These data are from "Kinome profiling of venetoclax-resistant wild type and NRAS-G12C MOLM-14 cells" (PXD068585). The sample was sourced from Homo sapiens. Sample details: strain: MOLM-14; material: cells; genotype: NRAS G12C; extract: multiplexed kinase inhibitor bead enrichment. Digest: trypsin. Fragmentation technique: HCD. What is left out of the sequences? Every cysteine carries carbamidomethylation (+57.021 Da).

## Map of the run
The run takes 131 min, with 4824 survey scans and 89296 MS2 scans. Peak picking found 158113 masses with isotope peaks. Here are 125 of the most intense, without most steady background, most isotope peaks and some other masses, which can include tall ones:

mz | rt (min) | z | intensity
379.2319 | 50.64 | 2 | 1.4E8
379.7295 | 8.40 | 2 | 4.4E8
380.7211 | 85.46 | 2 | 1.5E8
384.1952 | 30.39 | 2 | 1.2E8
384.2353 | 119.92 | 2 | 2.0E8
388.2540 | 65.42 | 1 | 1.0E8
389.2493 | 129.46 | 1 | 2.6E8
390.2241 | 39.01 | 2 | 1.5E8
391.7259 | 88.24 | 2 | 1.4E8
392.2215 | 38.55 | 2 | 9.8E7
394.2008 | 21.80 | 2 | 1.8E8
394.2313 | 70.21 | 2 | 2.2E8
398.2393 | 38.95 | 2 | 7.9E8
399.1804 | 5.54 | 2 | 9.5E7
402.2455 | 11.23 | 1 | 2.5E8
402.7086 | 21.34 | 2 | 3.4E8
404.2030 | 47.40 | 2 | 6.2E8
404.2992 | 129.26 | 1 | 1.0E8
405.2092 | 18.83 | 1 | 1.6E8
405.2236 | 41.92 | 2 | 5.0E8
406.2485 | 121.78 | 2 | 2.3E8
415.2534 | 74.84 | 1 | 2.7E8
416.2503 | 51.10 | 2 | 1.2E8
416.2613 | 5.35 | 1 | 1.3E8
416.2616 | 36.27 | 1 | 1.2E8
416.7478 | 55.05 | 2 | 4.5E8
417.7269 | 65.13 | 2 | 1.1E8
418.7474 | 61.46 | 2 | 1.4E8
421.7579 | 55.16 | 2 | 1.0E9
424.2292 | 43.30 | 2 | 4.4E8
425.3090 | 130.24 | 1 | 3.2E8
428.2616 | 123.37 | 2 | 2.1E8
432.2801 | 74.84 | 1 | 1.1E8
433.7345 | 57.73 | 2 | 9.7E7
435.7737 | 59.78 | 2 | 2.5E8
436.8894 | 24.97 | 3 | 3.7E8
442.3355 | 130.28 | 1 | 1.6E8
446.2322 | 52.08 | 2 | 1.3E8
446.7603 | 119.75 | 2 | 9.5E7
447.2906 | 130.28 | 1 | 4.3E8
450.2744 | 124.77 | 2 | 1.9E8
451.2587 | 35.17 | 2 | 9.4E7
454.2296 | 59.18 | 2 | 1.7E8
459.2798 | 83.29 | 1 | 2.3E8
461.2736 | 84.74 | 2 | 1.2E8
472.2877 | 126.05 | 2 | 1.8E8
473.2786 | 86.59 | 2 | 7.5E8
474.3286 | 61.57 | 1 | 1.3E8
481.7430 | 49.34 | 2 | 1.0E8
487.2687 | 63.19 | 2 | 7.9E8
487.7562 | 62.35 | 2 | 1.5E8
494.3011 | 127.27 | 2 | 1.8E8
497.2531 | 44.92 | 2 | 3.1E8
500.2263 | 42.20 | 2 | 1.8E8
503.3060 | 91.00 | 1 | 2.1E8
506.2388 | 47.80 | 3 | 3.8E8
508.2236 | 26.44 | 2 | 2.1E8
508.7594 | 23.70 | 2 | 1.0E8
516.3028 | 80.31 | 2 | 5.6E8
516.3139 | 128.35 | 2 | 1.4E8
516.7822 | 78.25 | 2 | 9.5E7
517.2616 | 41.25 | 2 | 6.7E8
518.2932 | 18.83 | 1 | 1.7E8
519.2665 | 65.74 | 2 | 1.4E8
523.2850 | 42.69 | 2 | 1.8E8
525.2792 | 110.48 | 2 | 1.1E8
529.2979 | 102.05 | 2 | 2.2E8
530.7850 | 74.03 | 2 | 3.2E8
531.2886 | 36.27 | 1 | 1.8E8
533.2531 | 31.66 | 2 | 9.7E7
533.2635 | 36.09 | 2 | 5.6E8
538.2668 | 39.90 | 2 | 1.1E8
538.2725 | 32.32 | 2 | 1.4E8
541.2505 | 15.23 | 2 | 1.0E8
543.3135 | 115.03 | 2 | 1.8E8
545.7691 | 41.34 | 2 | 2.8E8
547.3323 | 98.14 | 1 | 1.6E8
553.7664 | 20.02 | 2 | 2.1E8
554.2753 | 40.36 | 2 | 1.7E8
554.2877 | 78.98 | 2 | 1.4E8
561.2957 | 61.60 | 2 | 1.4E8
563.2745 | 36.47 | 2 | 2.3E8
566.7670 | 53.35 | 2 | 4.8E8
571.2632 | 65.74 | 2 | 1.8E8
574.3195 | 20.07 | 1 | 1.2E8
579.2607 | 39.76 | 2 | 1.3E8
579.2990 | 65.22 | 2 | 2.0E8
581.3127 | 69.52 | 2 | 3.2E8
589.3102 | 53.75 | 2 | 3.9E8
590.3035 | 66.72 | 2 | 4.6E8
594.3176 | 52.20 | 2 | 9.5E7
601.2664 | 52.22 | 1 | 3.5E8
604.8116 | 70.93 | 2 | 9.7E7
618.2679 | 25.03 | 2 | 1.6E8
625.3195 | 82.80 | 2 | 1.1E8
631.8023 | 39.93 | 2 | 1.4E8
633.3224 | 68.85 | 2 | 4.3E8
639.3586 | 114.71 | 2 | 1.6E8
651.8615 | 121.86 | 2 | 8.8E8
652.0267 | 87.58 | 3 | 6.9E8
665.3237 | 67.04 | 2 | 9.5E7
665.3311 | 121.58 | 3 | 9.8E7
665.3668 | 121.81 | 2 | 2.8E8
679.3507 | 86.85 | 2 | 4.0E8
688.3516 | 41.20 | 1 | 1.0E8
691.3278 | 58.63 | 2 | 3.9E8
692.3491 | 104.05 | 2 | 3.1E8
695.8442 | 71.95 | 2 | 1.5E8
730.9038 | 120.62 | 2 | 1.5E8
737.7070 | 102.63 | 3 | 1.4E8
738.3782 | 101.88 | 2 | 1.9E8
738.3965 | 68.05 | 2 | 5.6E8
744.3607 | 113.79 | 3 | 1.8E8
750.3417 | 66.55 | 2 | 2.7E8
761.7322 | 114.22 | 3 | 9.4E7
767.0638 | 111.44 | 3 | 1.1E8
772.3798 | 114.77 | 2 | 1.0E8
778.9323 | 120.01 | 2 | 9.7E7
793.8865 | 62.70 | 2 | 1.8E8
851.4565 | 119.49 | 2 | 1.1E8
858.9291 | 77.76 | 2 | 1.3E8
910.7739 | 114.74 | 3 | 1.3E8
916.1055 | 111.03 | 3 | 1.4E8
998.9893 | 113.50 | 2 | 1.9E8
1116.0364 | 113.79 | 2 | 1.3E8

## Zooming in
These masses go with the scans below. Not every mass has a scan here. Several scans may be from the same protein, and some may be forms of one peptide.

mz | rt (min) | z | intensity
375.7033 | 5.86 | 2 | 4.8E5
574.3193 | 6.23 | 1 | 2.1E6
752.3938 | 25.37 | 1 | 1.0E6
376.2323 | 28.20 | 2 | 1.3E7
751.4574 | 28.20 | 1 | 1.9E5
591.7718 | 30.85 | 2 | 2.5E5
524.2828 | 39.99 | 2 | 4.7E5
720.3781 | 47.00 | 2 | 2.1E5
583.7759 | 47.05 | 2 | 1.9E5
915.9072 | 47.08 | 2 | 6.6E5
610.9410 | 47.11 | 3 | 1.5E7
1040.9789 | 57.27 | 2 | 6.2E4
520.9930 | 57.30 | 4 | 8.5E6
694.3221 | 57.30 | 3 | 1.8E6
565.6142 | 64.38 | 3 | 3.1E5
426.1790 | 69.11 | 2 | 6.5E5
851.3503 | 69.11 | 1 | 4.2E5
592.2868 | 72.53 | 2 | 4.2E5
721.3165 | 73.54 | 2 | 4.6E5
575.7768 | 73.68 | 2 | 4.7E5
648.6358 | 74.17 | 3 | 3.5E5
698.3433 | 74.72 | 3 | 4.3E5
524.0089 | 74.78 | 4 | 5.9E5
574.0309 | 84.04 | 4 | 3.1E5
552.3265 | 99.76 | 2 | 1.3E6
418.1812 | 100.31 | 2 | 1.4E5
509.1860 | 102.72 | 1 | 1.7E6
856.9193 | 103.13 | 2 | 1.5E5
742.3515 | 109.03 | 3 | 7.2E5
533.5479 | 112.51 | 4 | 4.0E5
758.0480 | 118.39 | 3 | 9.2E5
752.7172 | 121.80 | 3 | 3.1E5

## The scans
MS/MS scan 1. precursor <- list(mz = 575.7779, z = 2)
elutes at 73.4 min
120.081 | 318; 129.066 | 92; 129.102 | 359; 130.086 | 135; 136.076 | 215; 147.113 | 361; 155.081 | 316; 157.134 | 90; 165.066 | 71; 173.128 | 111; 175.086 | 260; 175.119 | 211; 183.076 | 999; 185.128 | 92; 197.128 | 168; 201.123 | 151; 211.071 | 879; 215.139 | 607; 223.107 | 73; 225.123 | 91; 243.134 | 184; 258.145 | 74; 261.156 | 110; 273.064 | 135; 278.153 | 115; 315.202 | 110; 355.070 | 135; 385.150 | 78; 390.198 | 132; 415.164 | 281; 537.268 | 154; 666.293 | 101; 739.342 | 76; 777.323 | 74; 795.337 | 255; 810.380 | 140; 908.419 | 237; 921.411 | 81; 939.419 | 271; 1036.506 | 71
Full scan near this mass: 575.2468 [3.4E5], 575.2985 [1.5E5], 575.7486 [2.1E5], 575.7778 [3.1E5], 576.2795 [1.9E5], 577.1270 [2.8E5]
Proposed peptides: {"EIIEQMEMK": "99%"}
Source protein: Exocyst complex component 5 (EXOC5, O00471)
What each peak is:
y1-H2O 129.102
y1-NH3 130.086
y1 147.113
a2 215.139
b2-H2O 225.123
b2 243.134
y2 278.153
y5 666.293
y6-H2O 777.323
y6 795.337
y7 908.419

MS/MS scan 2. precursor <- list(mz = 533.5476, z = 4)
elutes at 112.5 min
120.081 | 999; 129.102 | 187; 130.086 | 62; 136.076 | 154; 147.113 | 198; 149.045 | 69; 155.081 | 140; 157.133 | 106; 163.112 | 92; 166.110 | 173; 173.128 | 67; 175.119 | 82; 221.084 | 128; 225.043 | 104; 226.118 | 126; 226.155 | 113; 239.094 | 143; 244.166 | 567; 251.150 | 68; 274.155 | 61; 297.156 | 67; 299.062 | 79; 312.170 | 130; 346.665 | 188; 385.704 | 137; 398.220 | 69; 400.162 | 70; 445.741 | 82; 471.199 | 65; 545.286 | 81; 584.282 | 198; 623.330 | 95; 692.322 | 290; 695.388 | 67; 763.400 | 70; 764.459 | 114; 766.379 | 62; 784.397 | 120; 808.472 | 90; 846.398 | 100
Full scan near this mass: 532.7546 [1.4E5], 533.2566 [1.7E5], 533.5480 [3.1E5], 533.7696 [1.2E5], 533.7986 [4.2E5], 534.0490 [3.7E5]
Proposed peptides: {"LAFHDISPQAPTHFLVIPK": "60%"}
Source protein: Adenosine 5'-monophosphoramidase HINT1 (HINT1, P49773), if the peptide is right
What each peak is:
F immonium 120.081
y1-H2O 129.102
y1-NH3 130.086
y1 147.113
a2 157.133
y2-H2O 226.155
y2 244.166
internal PQA 297.156
internal HFL 398.220
internal FHD 400.162
internal AFHD 471.199
b5 584.282
internal PTHFLV 695.388
b7-H2O 766.379
b7 784.397

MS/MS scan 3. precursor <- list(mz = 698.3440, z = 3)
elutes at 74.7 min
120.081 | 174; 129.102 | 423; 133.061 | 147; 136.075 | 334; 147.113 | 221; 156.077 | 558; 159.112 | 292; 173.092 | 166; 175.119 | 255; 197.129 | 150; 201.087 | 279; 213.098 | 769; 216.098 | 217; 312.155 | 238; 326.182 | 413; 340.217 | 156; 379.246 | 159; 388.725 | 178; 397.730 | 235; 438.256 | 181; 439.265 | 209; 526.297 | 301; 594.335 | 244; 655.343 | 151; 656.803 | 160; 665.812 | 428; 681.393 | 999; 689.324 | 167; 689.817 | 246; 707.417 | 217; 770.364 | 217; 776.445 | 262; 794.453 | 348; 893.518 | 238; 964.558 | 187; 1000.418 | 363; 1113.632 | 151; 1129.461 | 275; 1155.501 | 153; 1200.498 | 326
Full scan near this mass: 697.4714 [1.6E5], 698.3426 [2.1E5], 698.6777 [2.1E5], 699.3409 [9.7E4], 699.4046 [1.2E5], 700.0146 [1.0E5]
Proposed peptides: {"KHISQISVAEDDDESLLGH": "99%"}
Source protein: Adenosine 5'-monophosphoramidase HINT1 (HINT1, P49773)
What each peak is:
y1 156.077
internal AE-CO 173.092
internal AE 201.087
y2 213.098
internal SQ 216.098
y3 326.182
b3 379.246
b7-H2O²⁺ 388.725
b7²⁺ 397.730
b8-H2O²⁺ 438.256
y4 439.265
y5 526.297
b5 594.335
y6 655.343
b6 707.417
y7 770.364
b7-H2O 776.445
b7 794.453
b8 893.518
b9 964.558
y9 1000.418
y10 1129.461
y11 1200.498

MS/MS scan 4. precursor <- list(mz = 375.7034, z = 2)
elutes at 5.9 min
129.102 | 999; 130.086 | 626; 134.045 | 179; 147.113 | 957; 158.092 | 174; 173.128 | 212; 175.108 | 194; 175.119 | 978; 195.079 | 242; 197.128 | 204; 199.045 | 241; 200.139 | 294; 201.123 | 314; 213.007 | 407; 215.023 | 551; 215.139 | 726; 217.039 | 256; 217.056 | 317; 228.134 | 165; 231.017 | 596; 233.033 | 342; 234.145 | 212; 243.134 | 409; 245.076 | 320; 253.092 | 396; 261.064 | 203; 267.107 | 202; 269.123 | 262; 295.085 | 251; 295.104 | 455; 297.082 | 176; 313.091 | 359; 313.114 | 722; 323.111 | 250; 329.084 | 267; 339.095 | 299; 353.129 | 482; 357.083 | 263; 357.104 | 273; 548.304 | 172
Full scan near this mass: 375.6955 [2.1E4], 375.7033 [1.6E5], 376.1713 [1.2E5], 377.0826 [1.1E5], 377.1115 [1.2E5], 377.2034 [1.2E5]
Proposed peptides: {"TTNLSSK": "85%", "LSQTSSK": "5%"}
Source protein: Exocyst complex component 5 (EXOC5, O00471)
What each peak is under the best match:
y1-H2O 129.102
y1-NH3 130.086
y1 147.113
a2 175.108
y2 234.145
y5 548.304

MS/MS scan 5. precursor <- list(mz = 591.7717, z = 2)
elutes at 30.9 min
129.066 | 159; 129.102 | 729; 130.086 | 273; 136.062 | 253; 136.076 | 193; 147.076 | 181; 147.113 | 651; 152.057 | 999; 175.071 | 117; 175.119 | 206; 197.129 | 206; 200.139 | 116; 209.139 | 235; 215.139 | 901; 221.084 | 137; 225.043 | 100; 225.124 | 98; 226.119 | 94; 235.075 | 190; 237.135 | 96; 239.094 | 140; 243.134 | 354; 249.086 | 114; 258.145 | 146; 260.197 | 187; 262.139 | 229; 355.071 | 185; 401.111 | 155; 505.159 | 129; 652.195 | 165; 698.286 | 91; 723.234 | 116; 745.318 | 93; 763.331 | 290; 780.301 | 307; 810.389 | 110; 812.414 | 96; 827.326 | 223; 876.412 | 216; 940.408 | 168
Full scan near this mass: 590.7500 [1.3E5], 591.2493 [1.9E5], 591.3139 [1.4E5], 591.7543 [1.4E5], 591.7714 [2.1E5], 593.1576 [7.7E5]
Against scan 1, the neutral mass is about 31.99 Da heavier. Shared peaks include scan 1's b2 and y1. Moved by the same mass: that scan's y5 to 698.286, y6 to 827.326, y7 to 940.408.
Proposed peptides: {"EIIEQM(ox)EM(ox)K": "99%"}
Source protein: Exocyst complex component 5 (EXOC5, O00471)
What each peak is:
y1-H2O 129.102
y1-NH3 130.086
y1 147.113
a2 215.139
b2-H2O 225.124
b2 243.134
y5 698.286
y6-CH4SO 763.331
y6 827.326
y7-CH4SO 876.412
y7 940.408

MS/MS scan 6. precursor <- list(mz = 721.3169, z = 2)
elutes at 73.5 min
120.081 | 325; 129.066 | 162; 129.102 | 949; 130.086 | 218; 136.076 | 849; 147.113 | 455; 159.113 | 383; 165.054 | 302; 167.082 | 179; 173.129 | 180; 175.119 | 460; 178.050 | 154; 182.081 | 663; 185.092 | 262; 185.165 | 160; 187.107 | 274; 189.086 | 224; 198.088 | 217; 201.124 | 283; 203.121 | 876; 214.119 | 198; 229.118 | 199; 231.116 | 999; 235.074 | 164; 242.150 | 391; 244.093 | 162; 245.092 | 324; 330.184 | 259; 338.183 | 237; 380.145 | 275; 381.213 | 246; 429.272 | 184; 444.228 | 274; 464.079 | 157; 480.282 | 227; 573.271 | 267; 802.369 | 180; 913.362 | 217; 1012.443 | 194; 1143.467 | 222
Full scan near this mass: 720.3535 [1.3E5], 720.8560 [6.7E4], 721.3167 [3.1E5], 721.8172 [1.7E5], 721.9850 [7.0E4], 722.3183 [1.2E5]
Proposed peptides: {"MVVNEGSDGGQSVY": "90%"}
Source protein: Adenosine 5'-monophosphoramidase HINT1 (HINT1, P49773)
What each peak is:
Y immonium 136.076
y1 182.081
a2 203.121
b2 231.116
b3 330.184
b4 444.228
b5 573.271
b12-H2O 1143.467

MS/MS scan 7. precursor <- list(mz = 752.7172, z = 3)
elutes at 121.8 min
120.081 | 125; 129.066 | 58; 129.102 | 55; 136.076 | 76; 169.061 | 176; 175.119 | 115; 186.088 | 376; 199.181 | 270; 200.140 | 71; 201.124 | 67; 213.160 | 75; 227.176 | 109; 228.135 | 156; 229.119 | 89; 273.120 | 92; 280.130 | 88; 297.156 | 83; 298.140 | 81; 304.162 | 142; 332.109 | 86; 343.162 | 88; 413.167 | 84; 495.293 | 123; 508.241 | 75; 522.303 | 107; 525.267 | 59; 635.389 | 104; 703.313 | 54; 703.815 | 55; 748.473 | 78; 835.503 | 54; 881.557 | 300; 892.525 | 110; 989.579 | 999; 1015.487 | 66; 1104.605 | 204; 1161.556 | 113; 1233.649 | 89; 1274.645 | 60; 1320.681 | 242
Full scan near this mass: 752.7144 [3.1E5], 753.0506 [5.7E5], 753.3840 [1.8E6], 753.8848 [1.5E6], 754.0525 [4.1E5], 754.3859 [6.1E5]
Proposed peptides: {"LLEEFVNHIQELQIMDER": "90%"}
Source protein: Exocyst complex component 5 (EXOC5, O00471)
What each peak is:
F immonium 120.081
y1 175.119
a2 199.181
b2 227.176
y2 304.162
y16²⁺ 1015.487
y9 1161.556
y10 1274.645
Further peaks fit a co-eluting peptide: GQSEDPGSLLSLFR, 2+, precursor 753.38. Ions: b2 186.088, b3 273.120, y4 522.303, y5 635.389, y6 748.473, y7 835.503, y8 892.525, y9 989.579, y10 1104.605, y11 1233.649, y12 1320.681

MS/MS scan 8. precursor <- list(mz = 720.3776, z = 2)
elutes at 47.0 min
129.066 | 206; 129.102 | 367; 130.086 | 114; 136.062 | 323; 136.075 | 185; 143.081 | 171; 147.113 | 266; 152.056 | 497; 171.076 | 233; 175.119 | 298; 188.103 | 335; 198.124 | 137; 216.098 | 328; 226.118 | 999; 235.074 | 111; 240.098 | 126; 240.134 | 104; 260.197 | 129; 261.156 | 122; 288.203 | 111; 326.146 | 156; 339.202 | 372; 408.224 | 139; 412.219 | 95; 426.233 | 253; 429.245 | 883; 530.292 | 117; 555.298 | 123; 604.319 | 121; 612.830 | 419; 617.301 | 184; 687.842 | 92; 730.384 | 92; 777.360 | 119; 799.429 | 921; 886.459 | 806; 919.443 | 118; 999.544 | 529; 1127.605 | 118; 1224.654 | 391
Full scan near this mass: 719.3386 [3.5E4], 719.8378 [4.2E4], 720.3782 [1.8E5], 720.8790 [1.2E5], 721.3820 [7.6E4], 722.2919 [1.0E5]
Proposed peptides: {"NTPQLSPATTPANK": "99%"}
Source protein: GTPase-activating protein and VPS9 domain-containing protein 1 (GAPVD1, Q14C86)
What each peak is:
y1-H2O 129.102
y1-NH3 130.086
y1 147.113
a2 188.103
internal PQ-CO 198.124
b2 216.098
internal PQ 226.118
y2 261.156
internal PQL 339.202
y4-NH3 412.219
internal PQLS 426.233
y4 429.245
y5 530.292
y11-H2O²⁺ 555.298
y12-NH3²⁺ 604.319
y12²⁺ 612.830
y8 799.429
y9 886.459
y10 999.544
y11 1127.605
y12 1224.654

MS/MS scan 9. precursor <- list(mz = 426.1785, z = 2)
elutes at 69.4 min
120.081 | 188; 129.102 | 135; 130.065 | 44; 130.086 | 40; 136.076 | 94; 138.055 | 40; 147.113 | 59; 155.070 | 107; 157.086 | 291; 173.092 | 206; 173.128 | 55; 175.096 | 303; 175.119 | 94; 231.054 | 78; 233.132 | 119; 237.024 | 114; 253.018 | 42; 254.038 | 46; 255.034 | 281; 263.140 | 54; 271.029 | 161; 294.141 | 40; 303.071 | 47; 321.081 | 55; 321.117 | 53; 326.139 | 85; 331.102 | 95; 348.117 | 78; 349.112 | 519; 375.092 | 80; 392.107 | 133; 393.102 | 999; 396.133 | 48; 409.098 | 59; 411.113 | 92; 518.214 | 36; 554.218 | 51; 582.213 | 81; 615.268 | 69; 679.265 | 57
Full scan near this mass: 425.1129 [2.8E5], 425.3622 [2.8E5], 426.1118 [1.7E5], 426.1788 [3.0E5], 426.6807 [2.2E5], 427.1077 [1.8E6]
Proposed peptides: {"(pyro)-QM(ox)HWPPG": "90%"}
Source protein: Adenosine 5'-monophosphoramidase HINT1 (HINT1, P49773)
What each peak is:
y2 173.092
b3 396.133
b4-CH4SO 518.214
a4 554.218
b4 582.213
b5-CH4SO 615.268
b5 679.265

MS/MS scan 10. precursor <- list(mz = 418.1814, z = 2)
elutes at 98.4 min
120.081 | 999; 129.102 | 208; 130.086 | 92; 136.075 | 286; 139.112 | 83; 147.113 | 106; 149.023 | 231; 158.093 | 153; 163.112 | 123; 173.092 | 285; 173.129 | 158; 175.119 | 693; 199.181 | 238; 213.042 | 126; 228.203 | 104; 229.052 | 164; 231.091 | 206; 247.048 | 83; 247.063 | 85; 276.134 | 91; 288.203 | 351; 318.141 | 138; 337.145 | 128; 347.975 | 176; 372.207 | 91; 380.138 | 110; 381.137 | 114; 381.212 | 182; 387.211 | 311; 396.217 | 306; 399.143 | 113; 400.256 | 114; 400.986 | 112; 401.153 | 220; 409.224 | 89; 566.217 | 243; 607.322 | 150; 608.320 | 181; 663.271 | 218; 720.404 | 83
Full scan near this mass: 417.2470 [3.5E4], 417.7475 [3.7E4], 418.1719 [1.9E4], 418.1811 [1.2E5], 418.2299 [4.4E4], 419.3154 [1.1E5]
Compared with scan 9, this peptide measures about 15.99 Da lighter. Shared peaks include scan 9's y2. Shifted by that mass: scan 9's b3 to 380.138, b4 to 566.217, b5 to 663.271.
Proposed peptides: {"(pyro)-QMHWPPG": "85%"}
Source protein: Adenosine 5'-monophosphoramidase HINT1 (HINT1, P49773)
What each peak is:
y2 173.092
b3 380.138
b4 566.217
b5 663.271

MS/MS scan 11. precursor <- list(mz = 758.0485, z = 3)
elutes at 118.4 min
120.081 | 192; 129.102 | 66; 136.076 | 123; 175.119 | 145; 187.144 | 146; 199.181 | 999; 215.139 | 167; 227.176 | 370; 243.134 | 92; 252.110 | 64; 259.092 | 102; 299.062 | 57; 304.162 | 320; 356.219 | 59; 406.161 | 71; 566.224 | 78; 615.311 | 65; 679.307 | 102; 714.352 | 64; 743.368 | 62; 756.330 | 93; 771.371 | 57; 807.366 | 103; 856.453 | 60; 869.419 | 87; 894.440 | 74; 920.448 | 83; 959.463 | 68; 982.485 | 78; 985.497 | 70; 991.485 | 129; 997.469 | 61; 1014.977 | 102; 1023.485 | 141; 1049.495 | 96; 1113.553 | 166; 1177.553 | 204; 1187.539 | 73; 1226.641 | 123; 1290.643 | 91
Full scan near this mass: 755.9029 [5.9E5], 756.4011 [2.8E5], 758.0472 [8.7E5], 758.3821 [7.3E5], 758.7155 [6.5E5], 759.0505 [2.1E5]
Compared with scan 7, the neutral mass is about 15.99 Da heavier. Shared peaks include scan 7's b2, y1 and y2. Moved by the same mass, divided by the ion's charge: scan 7's y9 to 1177.553, y10 to 1290.643, y16²⁺ to 1023.485.
Proposed peptides: {"LLEEFVNHIQELQIM(ox)DER": "99%"}
Source protein: Exocyst complex component 5 (EXOC5, O00471)
What each peak is:
F immonium 120.081
y1 175.119
a2 199.181
internal LE-CO 215.139
b2 227.176
internal LE 243.134
internal NH 252.110
internal EE 259.092
y2 304.162
b3 356.219
internal EEF 406.161
y4 566.224
y5-CH4SO 615.311
y5 679.307
y11²⁺ 714.352
y6-CH4SO 743.368
y12²⁺ 771.371
y6 807.366
y7-CH4SO 856.453
y14²⁺ 894.440
y7 920.448
y8-CH4SO 985.497
y16-CH4SO²⁺ 991.485
y16-NH3²⁺ 1014.977
y16²⁺ 1023.485
y8 1049.495
y9-CH4SO 1113.553
y9 1177.553
y10-CH4SO 1226.641
y10 1290.643

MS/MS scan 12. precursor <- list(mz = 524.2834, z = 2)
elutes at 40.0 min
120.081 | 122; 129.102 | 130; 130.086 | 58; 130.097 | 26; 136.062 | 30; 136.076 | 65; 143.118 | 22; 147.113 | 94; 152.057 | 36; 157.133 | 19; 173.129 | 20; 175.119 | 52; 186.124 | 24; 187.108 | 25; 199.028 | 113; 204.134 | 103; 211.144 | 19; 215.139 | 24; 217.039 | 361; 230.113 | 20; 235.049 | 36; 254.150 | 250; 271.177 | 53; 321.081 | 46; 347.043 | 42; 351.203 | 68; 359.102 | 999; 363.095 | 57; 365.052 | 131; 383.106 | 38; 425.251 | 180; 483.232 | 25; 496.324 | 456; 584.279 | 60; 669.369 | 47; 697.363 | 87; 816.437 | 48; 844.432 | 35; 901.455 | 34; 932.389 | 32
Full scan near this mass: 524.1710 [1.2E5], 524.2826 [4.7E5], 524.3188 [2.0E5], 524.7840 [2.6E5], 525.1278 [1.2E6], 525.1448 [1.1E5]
Proposed peptides: {"RPGGDTIFGK": "99%"}
Source protein: Adenosine 5'-monophosphoramidase HINT1 (HINT1, P49773)
What each peak is:
F immonium 120.081
y1-H2O 129.102
y1-NH3 130.086
y1 147.113
y2-H2O 186.124
y2-NH3 187.108
y2 204.134
y3 351.203
b5 483.232
b6 584.279
a7 669.369
b7 697.363
a8 816.437
b8 844.432
b9 901.455

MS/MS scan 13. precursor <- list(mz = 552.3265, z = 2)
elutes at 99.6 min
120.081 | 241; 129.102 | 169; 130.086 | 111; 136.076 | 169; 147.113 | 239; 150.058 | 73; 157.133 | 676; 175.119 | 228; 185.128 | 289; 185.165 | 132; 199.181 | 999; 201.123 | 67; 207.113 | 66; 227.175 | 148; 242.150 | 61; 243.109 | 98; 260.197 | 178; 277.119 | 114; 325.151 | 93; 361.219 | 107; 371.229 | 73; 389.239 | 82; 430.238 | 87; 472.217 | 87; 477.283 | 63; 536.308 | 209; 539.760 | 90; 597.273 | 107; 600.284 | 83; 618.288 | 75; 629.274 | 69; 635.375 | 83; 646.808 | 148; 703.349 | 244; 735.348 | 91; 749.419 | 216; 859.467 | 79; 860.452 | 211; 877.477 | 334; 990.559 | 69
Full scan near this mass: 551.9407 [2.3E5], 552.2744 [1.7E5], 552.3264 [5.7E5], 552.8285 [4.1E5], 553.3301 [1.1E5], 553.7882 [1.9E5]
Proposed peptides: {"LIQNVFEIK": "99%"}
Source protein: Exocyst complex component 5 (EXOC5, O00471)
What each peak is:
F immonium 120.081
y1-H2O 129.102
y1-NH3 130.086
y1 147.113
a2 199.181
b2 227.175
internal IQ 242.150
internal QN 243.109
y2 260.197
internal FE 277.119
y3-H2O 371.229
y3 389.239
y7-H2O²⁺ 430.238
y4 536.308
y5 635.375
y6 749.419
y7-H2O 859.467
y7-NH3 860.452
y7 877.477
y8 990.559

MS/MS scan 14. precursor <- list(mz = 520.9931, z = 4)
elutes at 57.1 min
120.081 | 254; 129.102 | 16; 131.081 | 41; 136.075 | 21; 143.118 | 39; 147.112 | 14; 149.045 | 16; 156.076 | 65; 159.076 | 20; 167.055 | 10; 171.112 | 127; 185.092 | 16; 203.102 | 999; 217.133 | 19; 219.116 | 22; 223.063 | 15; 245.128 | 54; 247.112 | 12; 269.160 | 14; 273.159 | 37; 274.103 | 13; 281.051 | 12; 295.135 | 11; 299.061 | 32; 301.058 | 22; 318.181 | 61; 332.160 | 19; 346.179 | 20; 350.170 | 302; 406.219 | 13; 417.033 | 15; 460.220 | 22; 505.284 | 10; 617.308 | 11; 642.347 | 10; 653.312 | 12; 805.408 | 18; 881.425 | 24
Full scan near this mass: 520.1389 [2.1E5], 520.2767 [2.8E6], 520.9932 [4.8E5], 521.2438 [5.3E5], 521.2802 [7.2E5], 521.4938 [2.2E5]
Proposed peptides: {"M(ox)VVNEGSDGGQSVYHVHLH": "90%"}
Source protein: Adenosine 5'-monophosphoramidase HINT1 (HINT1, P49773)
What each peak is:
y3³⁺ 136.075
y1 156.076
a2 219.116
b2 247.112
y2 269.160
a3 318.181
b3 346.179
y3 406.219
b4 460.220
y4 505.284
y11²⁺ 617.308
y5 642.347
y6 805.408

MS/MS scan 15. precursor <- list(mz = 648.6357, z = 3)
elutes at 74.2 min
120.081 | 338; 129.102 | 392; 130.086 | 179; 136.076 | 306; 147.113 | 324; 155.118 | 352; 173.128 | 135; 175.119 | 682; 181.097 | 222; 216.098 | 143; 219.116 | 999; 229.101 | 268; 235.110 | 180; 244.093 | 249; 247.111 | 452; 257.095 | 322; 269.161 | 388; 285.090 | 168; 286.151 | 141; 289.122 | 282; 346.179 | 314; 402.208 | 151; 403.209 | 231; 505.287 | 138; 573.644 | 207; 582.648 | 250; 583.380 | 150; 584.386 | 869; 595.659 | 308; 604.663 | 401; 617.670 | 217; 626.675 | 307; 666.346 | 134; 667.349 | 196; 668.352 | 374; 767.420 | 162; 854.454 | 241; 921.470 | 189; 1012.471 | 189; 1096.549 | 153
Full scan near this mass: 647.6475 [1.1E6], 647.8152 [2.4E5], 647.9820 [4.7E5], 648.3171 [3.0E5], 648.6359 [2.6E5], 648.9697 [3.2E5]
Compared with scan 14, this peptide measures about 137.06 Da lighter. The peaks in common include that scan's b2 and b3. Shifted by that mass: scan 14's y3 to 269.161 (y2 here), y5 to 505.287 (y4 here), y6 to 668.352 (y5 here).
Proposed peptides: {"M(ox)VVNEGSDGGQSVYHVHL": "90%"}
Source protein: Adenosine 5'-monophosphoramidase HINT1 (HINT1, P49773)
What each peak is:
Y immonium 136.076
a2 219.116
b2-H2O 229.101
b2 247.111
y2 269.161
b3 346.179
y4 505.287
y5 668.352
y6 767.420
y7 854.454
y10 1096.549

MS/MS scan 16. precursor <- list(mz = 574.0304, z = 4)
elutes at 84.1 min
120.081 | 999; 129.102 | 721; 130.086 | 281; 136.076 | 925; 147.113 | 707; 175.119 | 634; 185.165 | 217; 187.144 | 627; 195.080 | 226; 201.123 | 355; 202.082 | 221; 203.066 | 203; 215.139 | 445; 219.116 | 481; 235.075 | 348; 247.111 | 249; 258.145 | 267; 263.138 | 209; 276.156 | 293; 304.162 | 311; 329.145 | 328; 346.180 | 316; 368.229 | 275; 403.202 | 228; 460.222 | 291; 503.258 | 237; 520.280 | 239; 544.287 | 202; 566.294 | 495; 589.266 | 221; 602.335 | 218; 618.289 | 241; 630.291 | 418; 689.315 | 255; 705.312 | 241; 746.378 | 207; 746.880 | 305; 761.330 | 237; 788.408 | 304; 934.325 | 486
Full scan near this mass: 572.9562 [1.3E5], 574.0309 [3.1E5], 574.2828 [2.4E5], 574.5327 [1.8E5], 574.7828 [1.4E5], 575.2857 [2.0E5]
Compared with scan 14, this peptide measures about 212.15 Da heavier. Shared peaks include that scan's b2, b3 and b4. Moved by the same mass: scan 14's y1 to 368.229 (y3 here).
Proposed peptides: {"M(ox)VVNEGSDGGQSVYHVHLHVL": "80%"}
Source protein: Adenosine 5'-monophosphoramidase HINT1 (HINT1, P49773), if the peptide is right
What each peak is:
Y immonium 136.076
a2 219.116
b2 247.111
b3 346.180
y3 368.229
b4 460.222
b5 589.266
y10²⁺ 602.335

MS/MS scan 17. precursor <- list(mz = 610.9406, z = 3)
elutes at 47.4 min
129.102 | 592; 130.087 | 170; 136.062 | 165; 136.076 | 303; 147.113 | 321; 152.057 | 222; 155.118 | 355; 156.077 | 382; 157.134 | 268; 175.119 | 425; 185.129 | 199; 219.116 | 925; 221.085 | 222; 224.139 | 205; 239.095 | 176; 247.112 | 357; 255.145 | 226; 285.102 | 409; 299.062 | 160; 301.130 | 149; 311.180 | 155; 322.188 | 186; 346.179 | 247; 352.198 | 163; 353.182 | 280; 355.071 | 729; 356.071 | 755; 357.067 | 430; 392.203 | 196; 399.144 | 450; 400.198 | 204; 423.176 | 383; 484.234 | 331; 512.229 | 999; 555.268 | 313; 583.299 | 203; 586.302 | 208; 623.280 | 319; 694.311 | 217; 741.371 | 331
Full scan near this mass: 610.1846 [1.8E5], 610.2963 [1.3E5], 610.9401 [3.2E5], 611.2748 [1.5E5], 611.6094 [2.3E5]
Compared with scan 15, this peptide measures about 113.09 Da lighter. The peaks in common include that scan's b2 and b3. Moved by the same mass: that scan's y2 to 156.077 (y1 here), y4 to 392.203 (y3 here), y5 to 555.268 (y4 here), y7 to 741.371 (y6 here).
Proposed peptides: {"M(ox)VVNEGSDGGQSVYHVH": "90%"}
Source protein: Adenosine 5'-monophosphoramidase HINT1 (HINT1, P49773)
What each peak is:
Y immonium 136.076
y1 156.077
a2 219.116
b2 247.112
y2 255.145
b3 346.179
y3 392.203
internal VYH 400.198
y4 555.268
y6 741.371

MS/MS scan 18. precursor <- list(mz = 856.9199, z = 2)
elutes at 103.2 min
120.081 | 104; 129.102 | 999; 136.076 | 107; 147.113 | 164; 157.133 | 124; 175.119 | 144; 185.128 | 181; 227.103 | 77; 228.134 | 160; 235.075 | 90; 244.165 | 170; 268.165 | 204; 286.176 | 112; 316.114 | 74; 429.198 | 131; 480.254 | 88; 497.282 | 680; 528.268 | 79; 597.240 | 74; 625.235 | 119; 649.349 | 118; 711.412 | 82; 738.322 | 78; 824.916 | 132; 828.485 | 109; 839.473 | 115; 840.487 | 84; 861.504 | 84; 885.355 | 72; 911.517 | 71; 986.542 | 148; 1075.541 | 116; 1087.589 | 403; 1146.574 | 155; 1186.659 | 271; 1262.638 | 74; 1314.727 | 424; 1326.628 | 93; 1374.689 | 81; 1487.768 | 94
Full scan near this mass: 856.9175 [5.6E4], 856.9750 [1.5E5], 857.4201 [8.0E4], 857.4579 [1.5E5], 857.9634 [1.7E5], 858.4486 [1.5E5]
Proposed peptides: {"(pyro)-QFNDHLM(ox)PLISSSPK": "90%"}
Source protein: Exocyst complex component 5 (EXOC5, O00471)
What each peak is:
F immonium 120.081
y1-H2O 129.102
y1 147.113
y2 244.165
a5 597.240
b5 625.235
b6 738.322
parent-CH4SO²⁺ 824.916
y8 828.485
b7 885.355
y9-CH4SO 911.517
Further peaks fit a co-eluting peptide: LAEDVVTFQTLPPQR, 2+, precursor 857.46. Ions: y1 175.119, b2 185.128, b4 429.198, y4 497.282, b5 528.268, y6 711.412, y7 839.473, y8 986.542, y9 1087.589, y10 1186.659

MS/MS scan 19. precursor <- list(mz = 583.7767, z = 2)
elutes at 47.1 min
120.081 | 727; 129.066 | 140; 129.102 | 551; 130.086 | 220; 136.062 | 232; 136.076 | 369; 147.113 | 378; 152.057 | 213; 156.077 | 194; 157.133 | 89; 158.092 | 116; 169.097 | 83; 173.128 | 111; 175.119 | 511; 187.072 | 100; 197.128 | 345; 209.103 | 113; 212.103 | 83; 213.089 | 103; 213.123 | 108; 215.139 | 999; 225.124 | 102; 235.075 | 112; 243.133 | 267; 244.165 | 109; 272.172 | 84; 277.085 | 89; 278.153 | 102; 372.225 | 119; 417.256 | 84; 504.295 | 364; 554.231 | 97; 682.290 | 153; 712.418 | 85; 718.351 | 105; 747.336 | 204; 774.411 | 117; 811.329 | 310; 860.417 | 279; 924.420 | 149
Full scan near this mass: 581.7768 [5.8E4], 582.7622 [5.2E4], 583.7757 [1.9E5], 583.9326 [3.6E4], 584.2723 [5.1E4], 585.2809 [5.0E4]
Compared with scan 5, the neutral mass is about 15.99 Da lighter. Recurring here: scan 5's b2 and y1. Moved by the same mass: scan 5's y5 to 682.290, y6 to 811.329, y7 to 924.420.
Proposed peptides: {"EIIEQM(ox)EMK": "95%"}
Source protein: Exocyst complex component 5 (EXOC5, O00471)
What each peak is:
y1-H2O 129.102
y1-NH3 130.086
y1 147.113
a2 215.139
b2-H2O 225.124
b2 243.133
y2 278.153
y4 554.231
y5 682.290
y6-CH4SO 747.336
y6 811.329
y7-CH4SO 860.417
y7 924.420

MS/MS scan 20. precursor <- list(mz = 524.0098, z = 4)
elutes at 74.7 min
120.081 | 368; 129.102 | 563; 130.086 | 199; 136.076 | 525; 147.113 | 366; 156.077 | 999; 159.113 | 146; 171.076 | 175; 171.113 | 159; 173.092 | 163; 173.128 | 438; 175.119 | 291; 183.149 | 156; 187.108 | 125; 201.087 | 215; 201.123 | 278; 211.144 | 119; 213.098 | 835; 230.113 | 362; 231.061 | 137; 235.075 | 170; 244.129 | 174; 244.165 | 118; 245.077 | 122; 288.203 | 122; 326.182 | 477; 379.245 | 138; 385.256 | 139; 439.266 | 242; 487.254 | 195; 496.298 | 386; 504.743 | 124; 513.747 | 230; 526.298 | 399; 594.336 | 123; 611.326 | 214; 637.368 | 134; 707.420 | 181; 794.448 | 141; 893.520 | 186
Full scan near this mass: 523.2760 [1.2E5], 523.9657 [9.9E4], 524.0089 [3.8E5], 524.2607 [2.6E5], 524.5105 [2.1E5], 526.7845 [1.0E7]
The same neutral mass as scan 3, in a different charge state and at about the same time. Shared peaks include scan 3's b6, b7, b8, y1, y2, y3, y4 and y5.
Proposed peptides: {"KHISQISVAEDDDESLLGH": "99%"}
Source protein: Adenosine 5'-monophosphoramidase HINT1 (HINT1, P49773)
What each peak is:
y1 156.077
y2 213.098
y3 326.182
b3 379.245
y4 439.266
y5 526.298
b5 594.336
b6 707.420
b7 794.448
b8 893.520

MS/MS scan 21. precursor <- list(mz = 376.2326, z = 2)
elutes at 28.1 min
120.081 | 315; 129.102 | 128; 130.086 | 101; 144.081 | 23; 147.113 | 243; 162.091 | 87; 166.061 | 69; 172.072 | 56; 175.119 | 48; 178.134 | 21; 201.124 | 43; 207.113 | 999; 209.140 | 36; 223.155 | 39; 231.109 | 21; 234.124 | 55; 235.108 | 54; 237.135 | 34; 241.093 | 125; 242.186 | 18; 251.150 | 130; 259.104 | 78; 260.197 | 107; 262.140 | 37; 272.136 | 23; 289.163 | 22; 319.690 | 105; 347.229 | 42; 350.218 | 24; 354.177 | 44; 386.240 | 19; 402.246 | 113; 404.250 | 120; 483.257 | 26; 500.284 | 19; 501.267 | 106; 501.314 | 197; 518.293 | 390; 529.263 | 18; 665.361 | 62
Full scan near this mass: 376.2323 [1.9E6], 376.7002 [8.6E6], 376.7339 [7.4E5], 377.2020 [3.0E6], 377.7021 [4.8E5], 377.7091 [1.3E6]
Proposed peptides: {"LHVLGGR": "95%"}
Source protein: Adenosine 5'-monophosphoramidase HINT1 (HINT1, P49773) (or a close relative)
What each peak is:
y1 175.119
a2 223.155
b2 251.150
y3-NH3 272.136
y3 289.163
y6²⁺ 319.690
b3 350.218
y4 402.246
y5 501.314

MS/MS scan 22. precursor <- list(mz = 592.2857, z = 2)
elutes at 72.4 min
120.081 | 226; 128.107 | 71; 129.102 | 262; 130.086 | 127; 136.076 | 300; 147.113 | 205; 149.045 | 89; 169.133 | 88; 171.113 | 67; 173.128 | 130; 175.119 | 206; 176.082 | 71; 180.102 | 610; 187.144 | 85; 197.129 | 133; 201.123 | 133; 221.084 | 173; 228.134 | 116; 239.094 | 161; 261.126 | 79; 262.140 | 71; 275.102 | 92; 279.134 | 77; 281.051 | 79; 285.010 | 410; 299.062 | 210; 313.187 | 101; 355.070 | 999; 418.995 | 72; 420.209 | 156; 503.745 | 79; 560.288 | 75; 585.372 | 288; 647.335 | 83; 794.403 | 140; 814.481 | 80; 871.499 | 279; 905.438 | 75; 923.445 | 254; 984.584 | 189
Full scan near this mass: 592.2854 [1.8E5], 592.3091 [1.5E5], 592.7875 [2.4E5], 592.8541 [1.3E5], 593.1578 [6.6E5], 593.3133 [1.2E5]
Proposed peptides: {"LM(ox)EFNLGTDK": "99%"}
Source protein: Exocyst complex component 5 (EXOC5, O00471)
What each peak is:
F immonium 120.081
y1-H2O 129.102
y1-NH3 130.086
y1 147.113
b2-CH4SO 197.129
b2 261.126
y2 262.140
y4 420.209
parent-CH4SO²⁺ 560.288
y6 647.335
y7 794.403
y8-H2O 905.438
y8 923.445

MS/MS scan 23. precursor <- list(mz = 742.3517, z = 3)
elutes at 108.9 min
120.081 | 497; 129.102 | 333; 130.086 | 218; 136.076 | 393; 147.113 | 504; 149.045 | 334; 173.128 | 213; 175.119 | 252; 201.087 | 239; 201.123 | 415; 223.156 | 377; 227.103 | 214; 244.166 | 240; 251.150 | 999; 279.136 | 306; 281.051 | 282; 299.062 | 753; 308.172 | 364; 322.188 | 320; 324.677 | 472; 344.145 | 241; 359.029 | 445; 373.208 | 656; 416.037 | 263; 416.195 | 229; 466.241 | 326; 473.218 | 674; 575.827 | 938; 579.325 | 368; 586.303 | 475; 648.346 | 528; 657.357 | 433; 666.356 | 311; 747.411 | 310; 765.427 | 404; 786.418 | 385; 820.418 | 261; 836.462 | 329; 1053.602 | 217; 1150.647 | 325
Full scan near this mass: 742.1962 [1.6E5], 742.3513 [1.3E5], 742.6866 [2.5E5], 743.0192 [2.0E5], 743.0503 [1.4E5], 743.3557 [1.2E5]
Proposed peptides: {"HISQISVAEDDDESLLGHLM(ox)": "99%"}
Source protein: Adenosine 5'-monophosphoramidase HINT1 (HINT1, P49773)
What each peak is:
internal IS-CO 173.128
internal AE 201.087
internal IS 201.123
a2 223.156
b2 251.150
y2 279.136
internal LGH 308.172
b6-H2O²⁺ 324.677
y3 416.195
b4 466.241
y4 473.218
b5 579.325
y5 586.303
b6-H2O 648.346
b6 666.356
b7-H2O 747.411
b7 765.427
y7 786.418
b8 836.462

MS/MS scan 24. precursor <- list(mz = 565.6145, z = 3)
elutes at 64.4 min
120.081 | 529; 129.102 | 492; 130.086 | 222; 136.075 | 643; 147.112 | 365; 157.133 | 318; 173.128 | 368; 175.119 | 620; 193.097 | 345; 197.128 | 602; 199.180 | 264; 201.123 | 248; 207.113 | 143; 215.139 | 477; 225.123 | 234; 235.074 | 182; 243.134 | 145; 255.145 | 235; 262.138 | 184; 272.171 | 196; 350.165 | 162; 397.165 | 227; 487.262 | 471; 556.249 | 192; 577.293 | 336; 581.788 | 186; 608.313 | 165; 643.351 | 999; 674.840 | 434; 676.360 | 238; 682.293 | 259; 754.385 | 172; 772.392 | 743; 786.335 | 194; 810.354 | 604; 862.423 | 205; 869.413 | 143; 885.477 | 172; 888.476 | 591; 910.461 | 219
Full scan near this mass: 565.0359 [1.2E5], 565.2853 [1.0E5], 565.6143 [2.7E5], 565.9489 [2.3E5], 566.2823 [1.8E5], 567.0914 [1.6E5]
Proposed peptides: {"VCHLGDQLEGVNTPR": "99%"}
Source protein: Exocyst complex component 5 (EXOC5, O00471)
What each peak is:
y1 175.119
y2-NH3 255.145
y2 272.171
b3 397.165
y4 487.262
y6 643.351
b6 682.293
y7-H2O 754.385
y7 772.392
b7 810.354
y8 885.477

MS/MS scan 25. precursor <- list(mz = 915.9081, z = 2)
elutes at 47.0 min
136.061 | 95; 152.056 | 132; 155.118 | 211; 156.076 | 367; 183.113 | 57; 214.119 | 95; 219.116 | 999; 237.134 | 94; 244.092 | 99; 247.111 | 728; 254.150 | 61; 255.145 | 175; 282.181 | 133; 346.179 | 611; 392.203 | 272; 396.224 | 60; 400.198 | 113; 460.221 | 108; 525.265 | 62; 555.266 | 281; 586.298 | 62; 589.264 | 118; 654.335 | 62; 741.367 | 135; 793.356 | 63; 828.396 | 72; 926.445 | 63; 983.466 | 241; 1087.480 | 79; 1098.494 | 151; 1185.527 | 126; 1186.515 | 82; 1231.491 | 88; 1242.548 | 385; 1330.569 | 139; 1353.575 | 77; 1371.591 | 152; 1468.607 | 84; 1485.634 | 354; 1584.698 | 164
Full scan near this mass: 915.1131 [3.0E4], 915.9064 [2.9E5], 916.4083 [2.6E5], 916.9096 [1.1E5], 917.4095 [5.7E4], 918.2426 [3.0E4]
Same neutral mass as scan 17, in a different charge state and at about the same time. Shared peaks include that scan's b2, b3, y1, y2, y3, y4 and y6.
Proposed peptides: {"M(ox)VVNEGSDGGQSVYHVH": "99%"}
Source protein: Adenosine 5'-monophosphoramidase HINT1 (HINT1, P49773)
What each peak is:
y1 156.076
b2-CH4SO 183.113
internal VN 214.119
a2 219.116
y2-H2O 237.134
internal NE 244.092
b2 247.111
y2 255.145
b3-CH4SO 282.181
b3 346.179
y3 392.203
b4-CH4SO 396.224
internal VYH 400.198
b4 460.221
b5-CH4SO 525.265
y4 555.266
b5 589.264
y5 654.335
y6 741.367
y8 926.445
y9 983.466
y10 1098.494
y11 1185.527
y12 1242.548
y13-H2O 1353.575
y13 1371.591
y14-NH3 1468.607
y14 1485.634
y15 1584.698

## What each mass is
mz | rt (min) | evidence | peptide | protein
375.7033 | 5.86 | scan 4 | TTNLSSK | EXOC5
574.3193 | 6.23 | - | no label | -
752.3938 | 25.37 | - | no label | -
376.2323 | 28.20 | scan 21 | LHVLGGR | HINT1 (or a close relative)
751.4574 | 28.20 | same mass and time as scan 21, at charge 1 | LHVLGGR | HINT1 (or a close relative)
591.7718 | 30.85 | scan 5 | EIIEQM(ox)EM(ox)K | EXOC5
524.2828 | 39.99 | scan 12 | RPGGDTIFGK | HINT1
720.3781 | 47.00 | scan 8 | NTPQLSPATTPANK | GAPVD1
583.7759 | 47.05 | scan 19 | EIIEQM(ox)EMK | EXOC5
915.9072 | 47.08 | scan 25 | M(ox)VVNEGSDGGQSVYHVH | HINT1
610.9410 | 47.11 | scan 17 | M(ox)VVNEGSDGGQSVYHVH | HINT1
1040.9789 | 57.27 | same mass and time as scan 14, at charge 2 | M(ox)VVNEGSDGGQSVYHVHLH | HINT1
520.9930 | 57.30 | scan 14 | M(ox)VVNEGSDGGQSVYHVHLH | HINT1
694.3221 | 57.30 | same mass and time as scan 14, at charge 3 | M(ox)VVNEGSDGGQSVYHVHLH | HINT1
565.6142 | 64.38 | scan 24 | VCHLGDQLEGVNTPR | EXOC5
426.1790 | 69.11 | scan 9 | (pyro)-QM(ox)HWPPG | HINT1
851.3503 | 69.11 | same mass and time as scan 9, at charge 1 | (pyro)-QM(ox)HWPPG | HINT1
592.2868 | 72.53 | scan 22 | LM(ox)EFNLGTDK | EXOC5
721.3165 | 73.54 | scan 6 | MVVNEGSDGGQSVY | HINT1
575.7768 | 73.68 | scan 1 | EIIEQMEMK | EXOC5
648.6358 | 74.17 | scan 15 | M(ox)VVNEGSDGGQSVYHVHL | HINT1
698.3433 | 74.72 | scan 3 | KHISQISVAEDDDESLLGH | HINT1
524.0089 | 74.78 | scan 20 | KHISQISVAEDDDESLLGH | HINT1
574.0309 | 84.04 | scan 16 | M(ox)VVNEGSDGGQSVYHVHLHVL (uncertain) | HINT1, if the peptide is right
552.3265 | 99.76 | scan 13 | LIQNVFEIK | EXOC5
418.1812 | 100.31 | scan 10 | (pyro)-QMHWPPG | HINT1
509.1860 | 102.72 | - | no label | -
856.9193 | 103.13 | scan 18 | (pyro)-QFNDHLM(ox)PLISSSPK | EXOC5
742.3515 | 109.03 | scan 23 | HISQISVAEDDDESLLGHLM(ox) | HINT1
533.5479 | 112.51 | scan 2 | LAFHDISPQAPTHFLVIPK (uncertain) | HINT1, if the peptide is right
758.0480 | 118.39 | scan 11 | LLEEFVNHIQELQIM(ox)DER | EXOC5
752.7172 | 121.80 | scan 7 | LLEEFVNHIQELQIMDER | EXOC5

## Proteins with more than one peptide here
- Scans 1, 4, 5, 7, 11, 13, 18, 19, 22 and 24: 7 peptides of Exocyst complex component 5 (EXOC5, O00471). These scans cover residues 42-59, 110-124, 275-283, 314-330, 499-513 and 523-531 of its 708 residues.
- Scans 3, 6, 9, 10, 12, 14, 15, 17, 20, 21, 23 and 25: 9 peptides of Adenosine 5'-monophosphoramidase HINT1 (HINT1, P49773). These scans cover residues 12-21, 58-78 and 96-126 of its 126 residues. 1 of the peptides could also come from a close relative. Scans 2 and 16 may belong here too.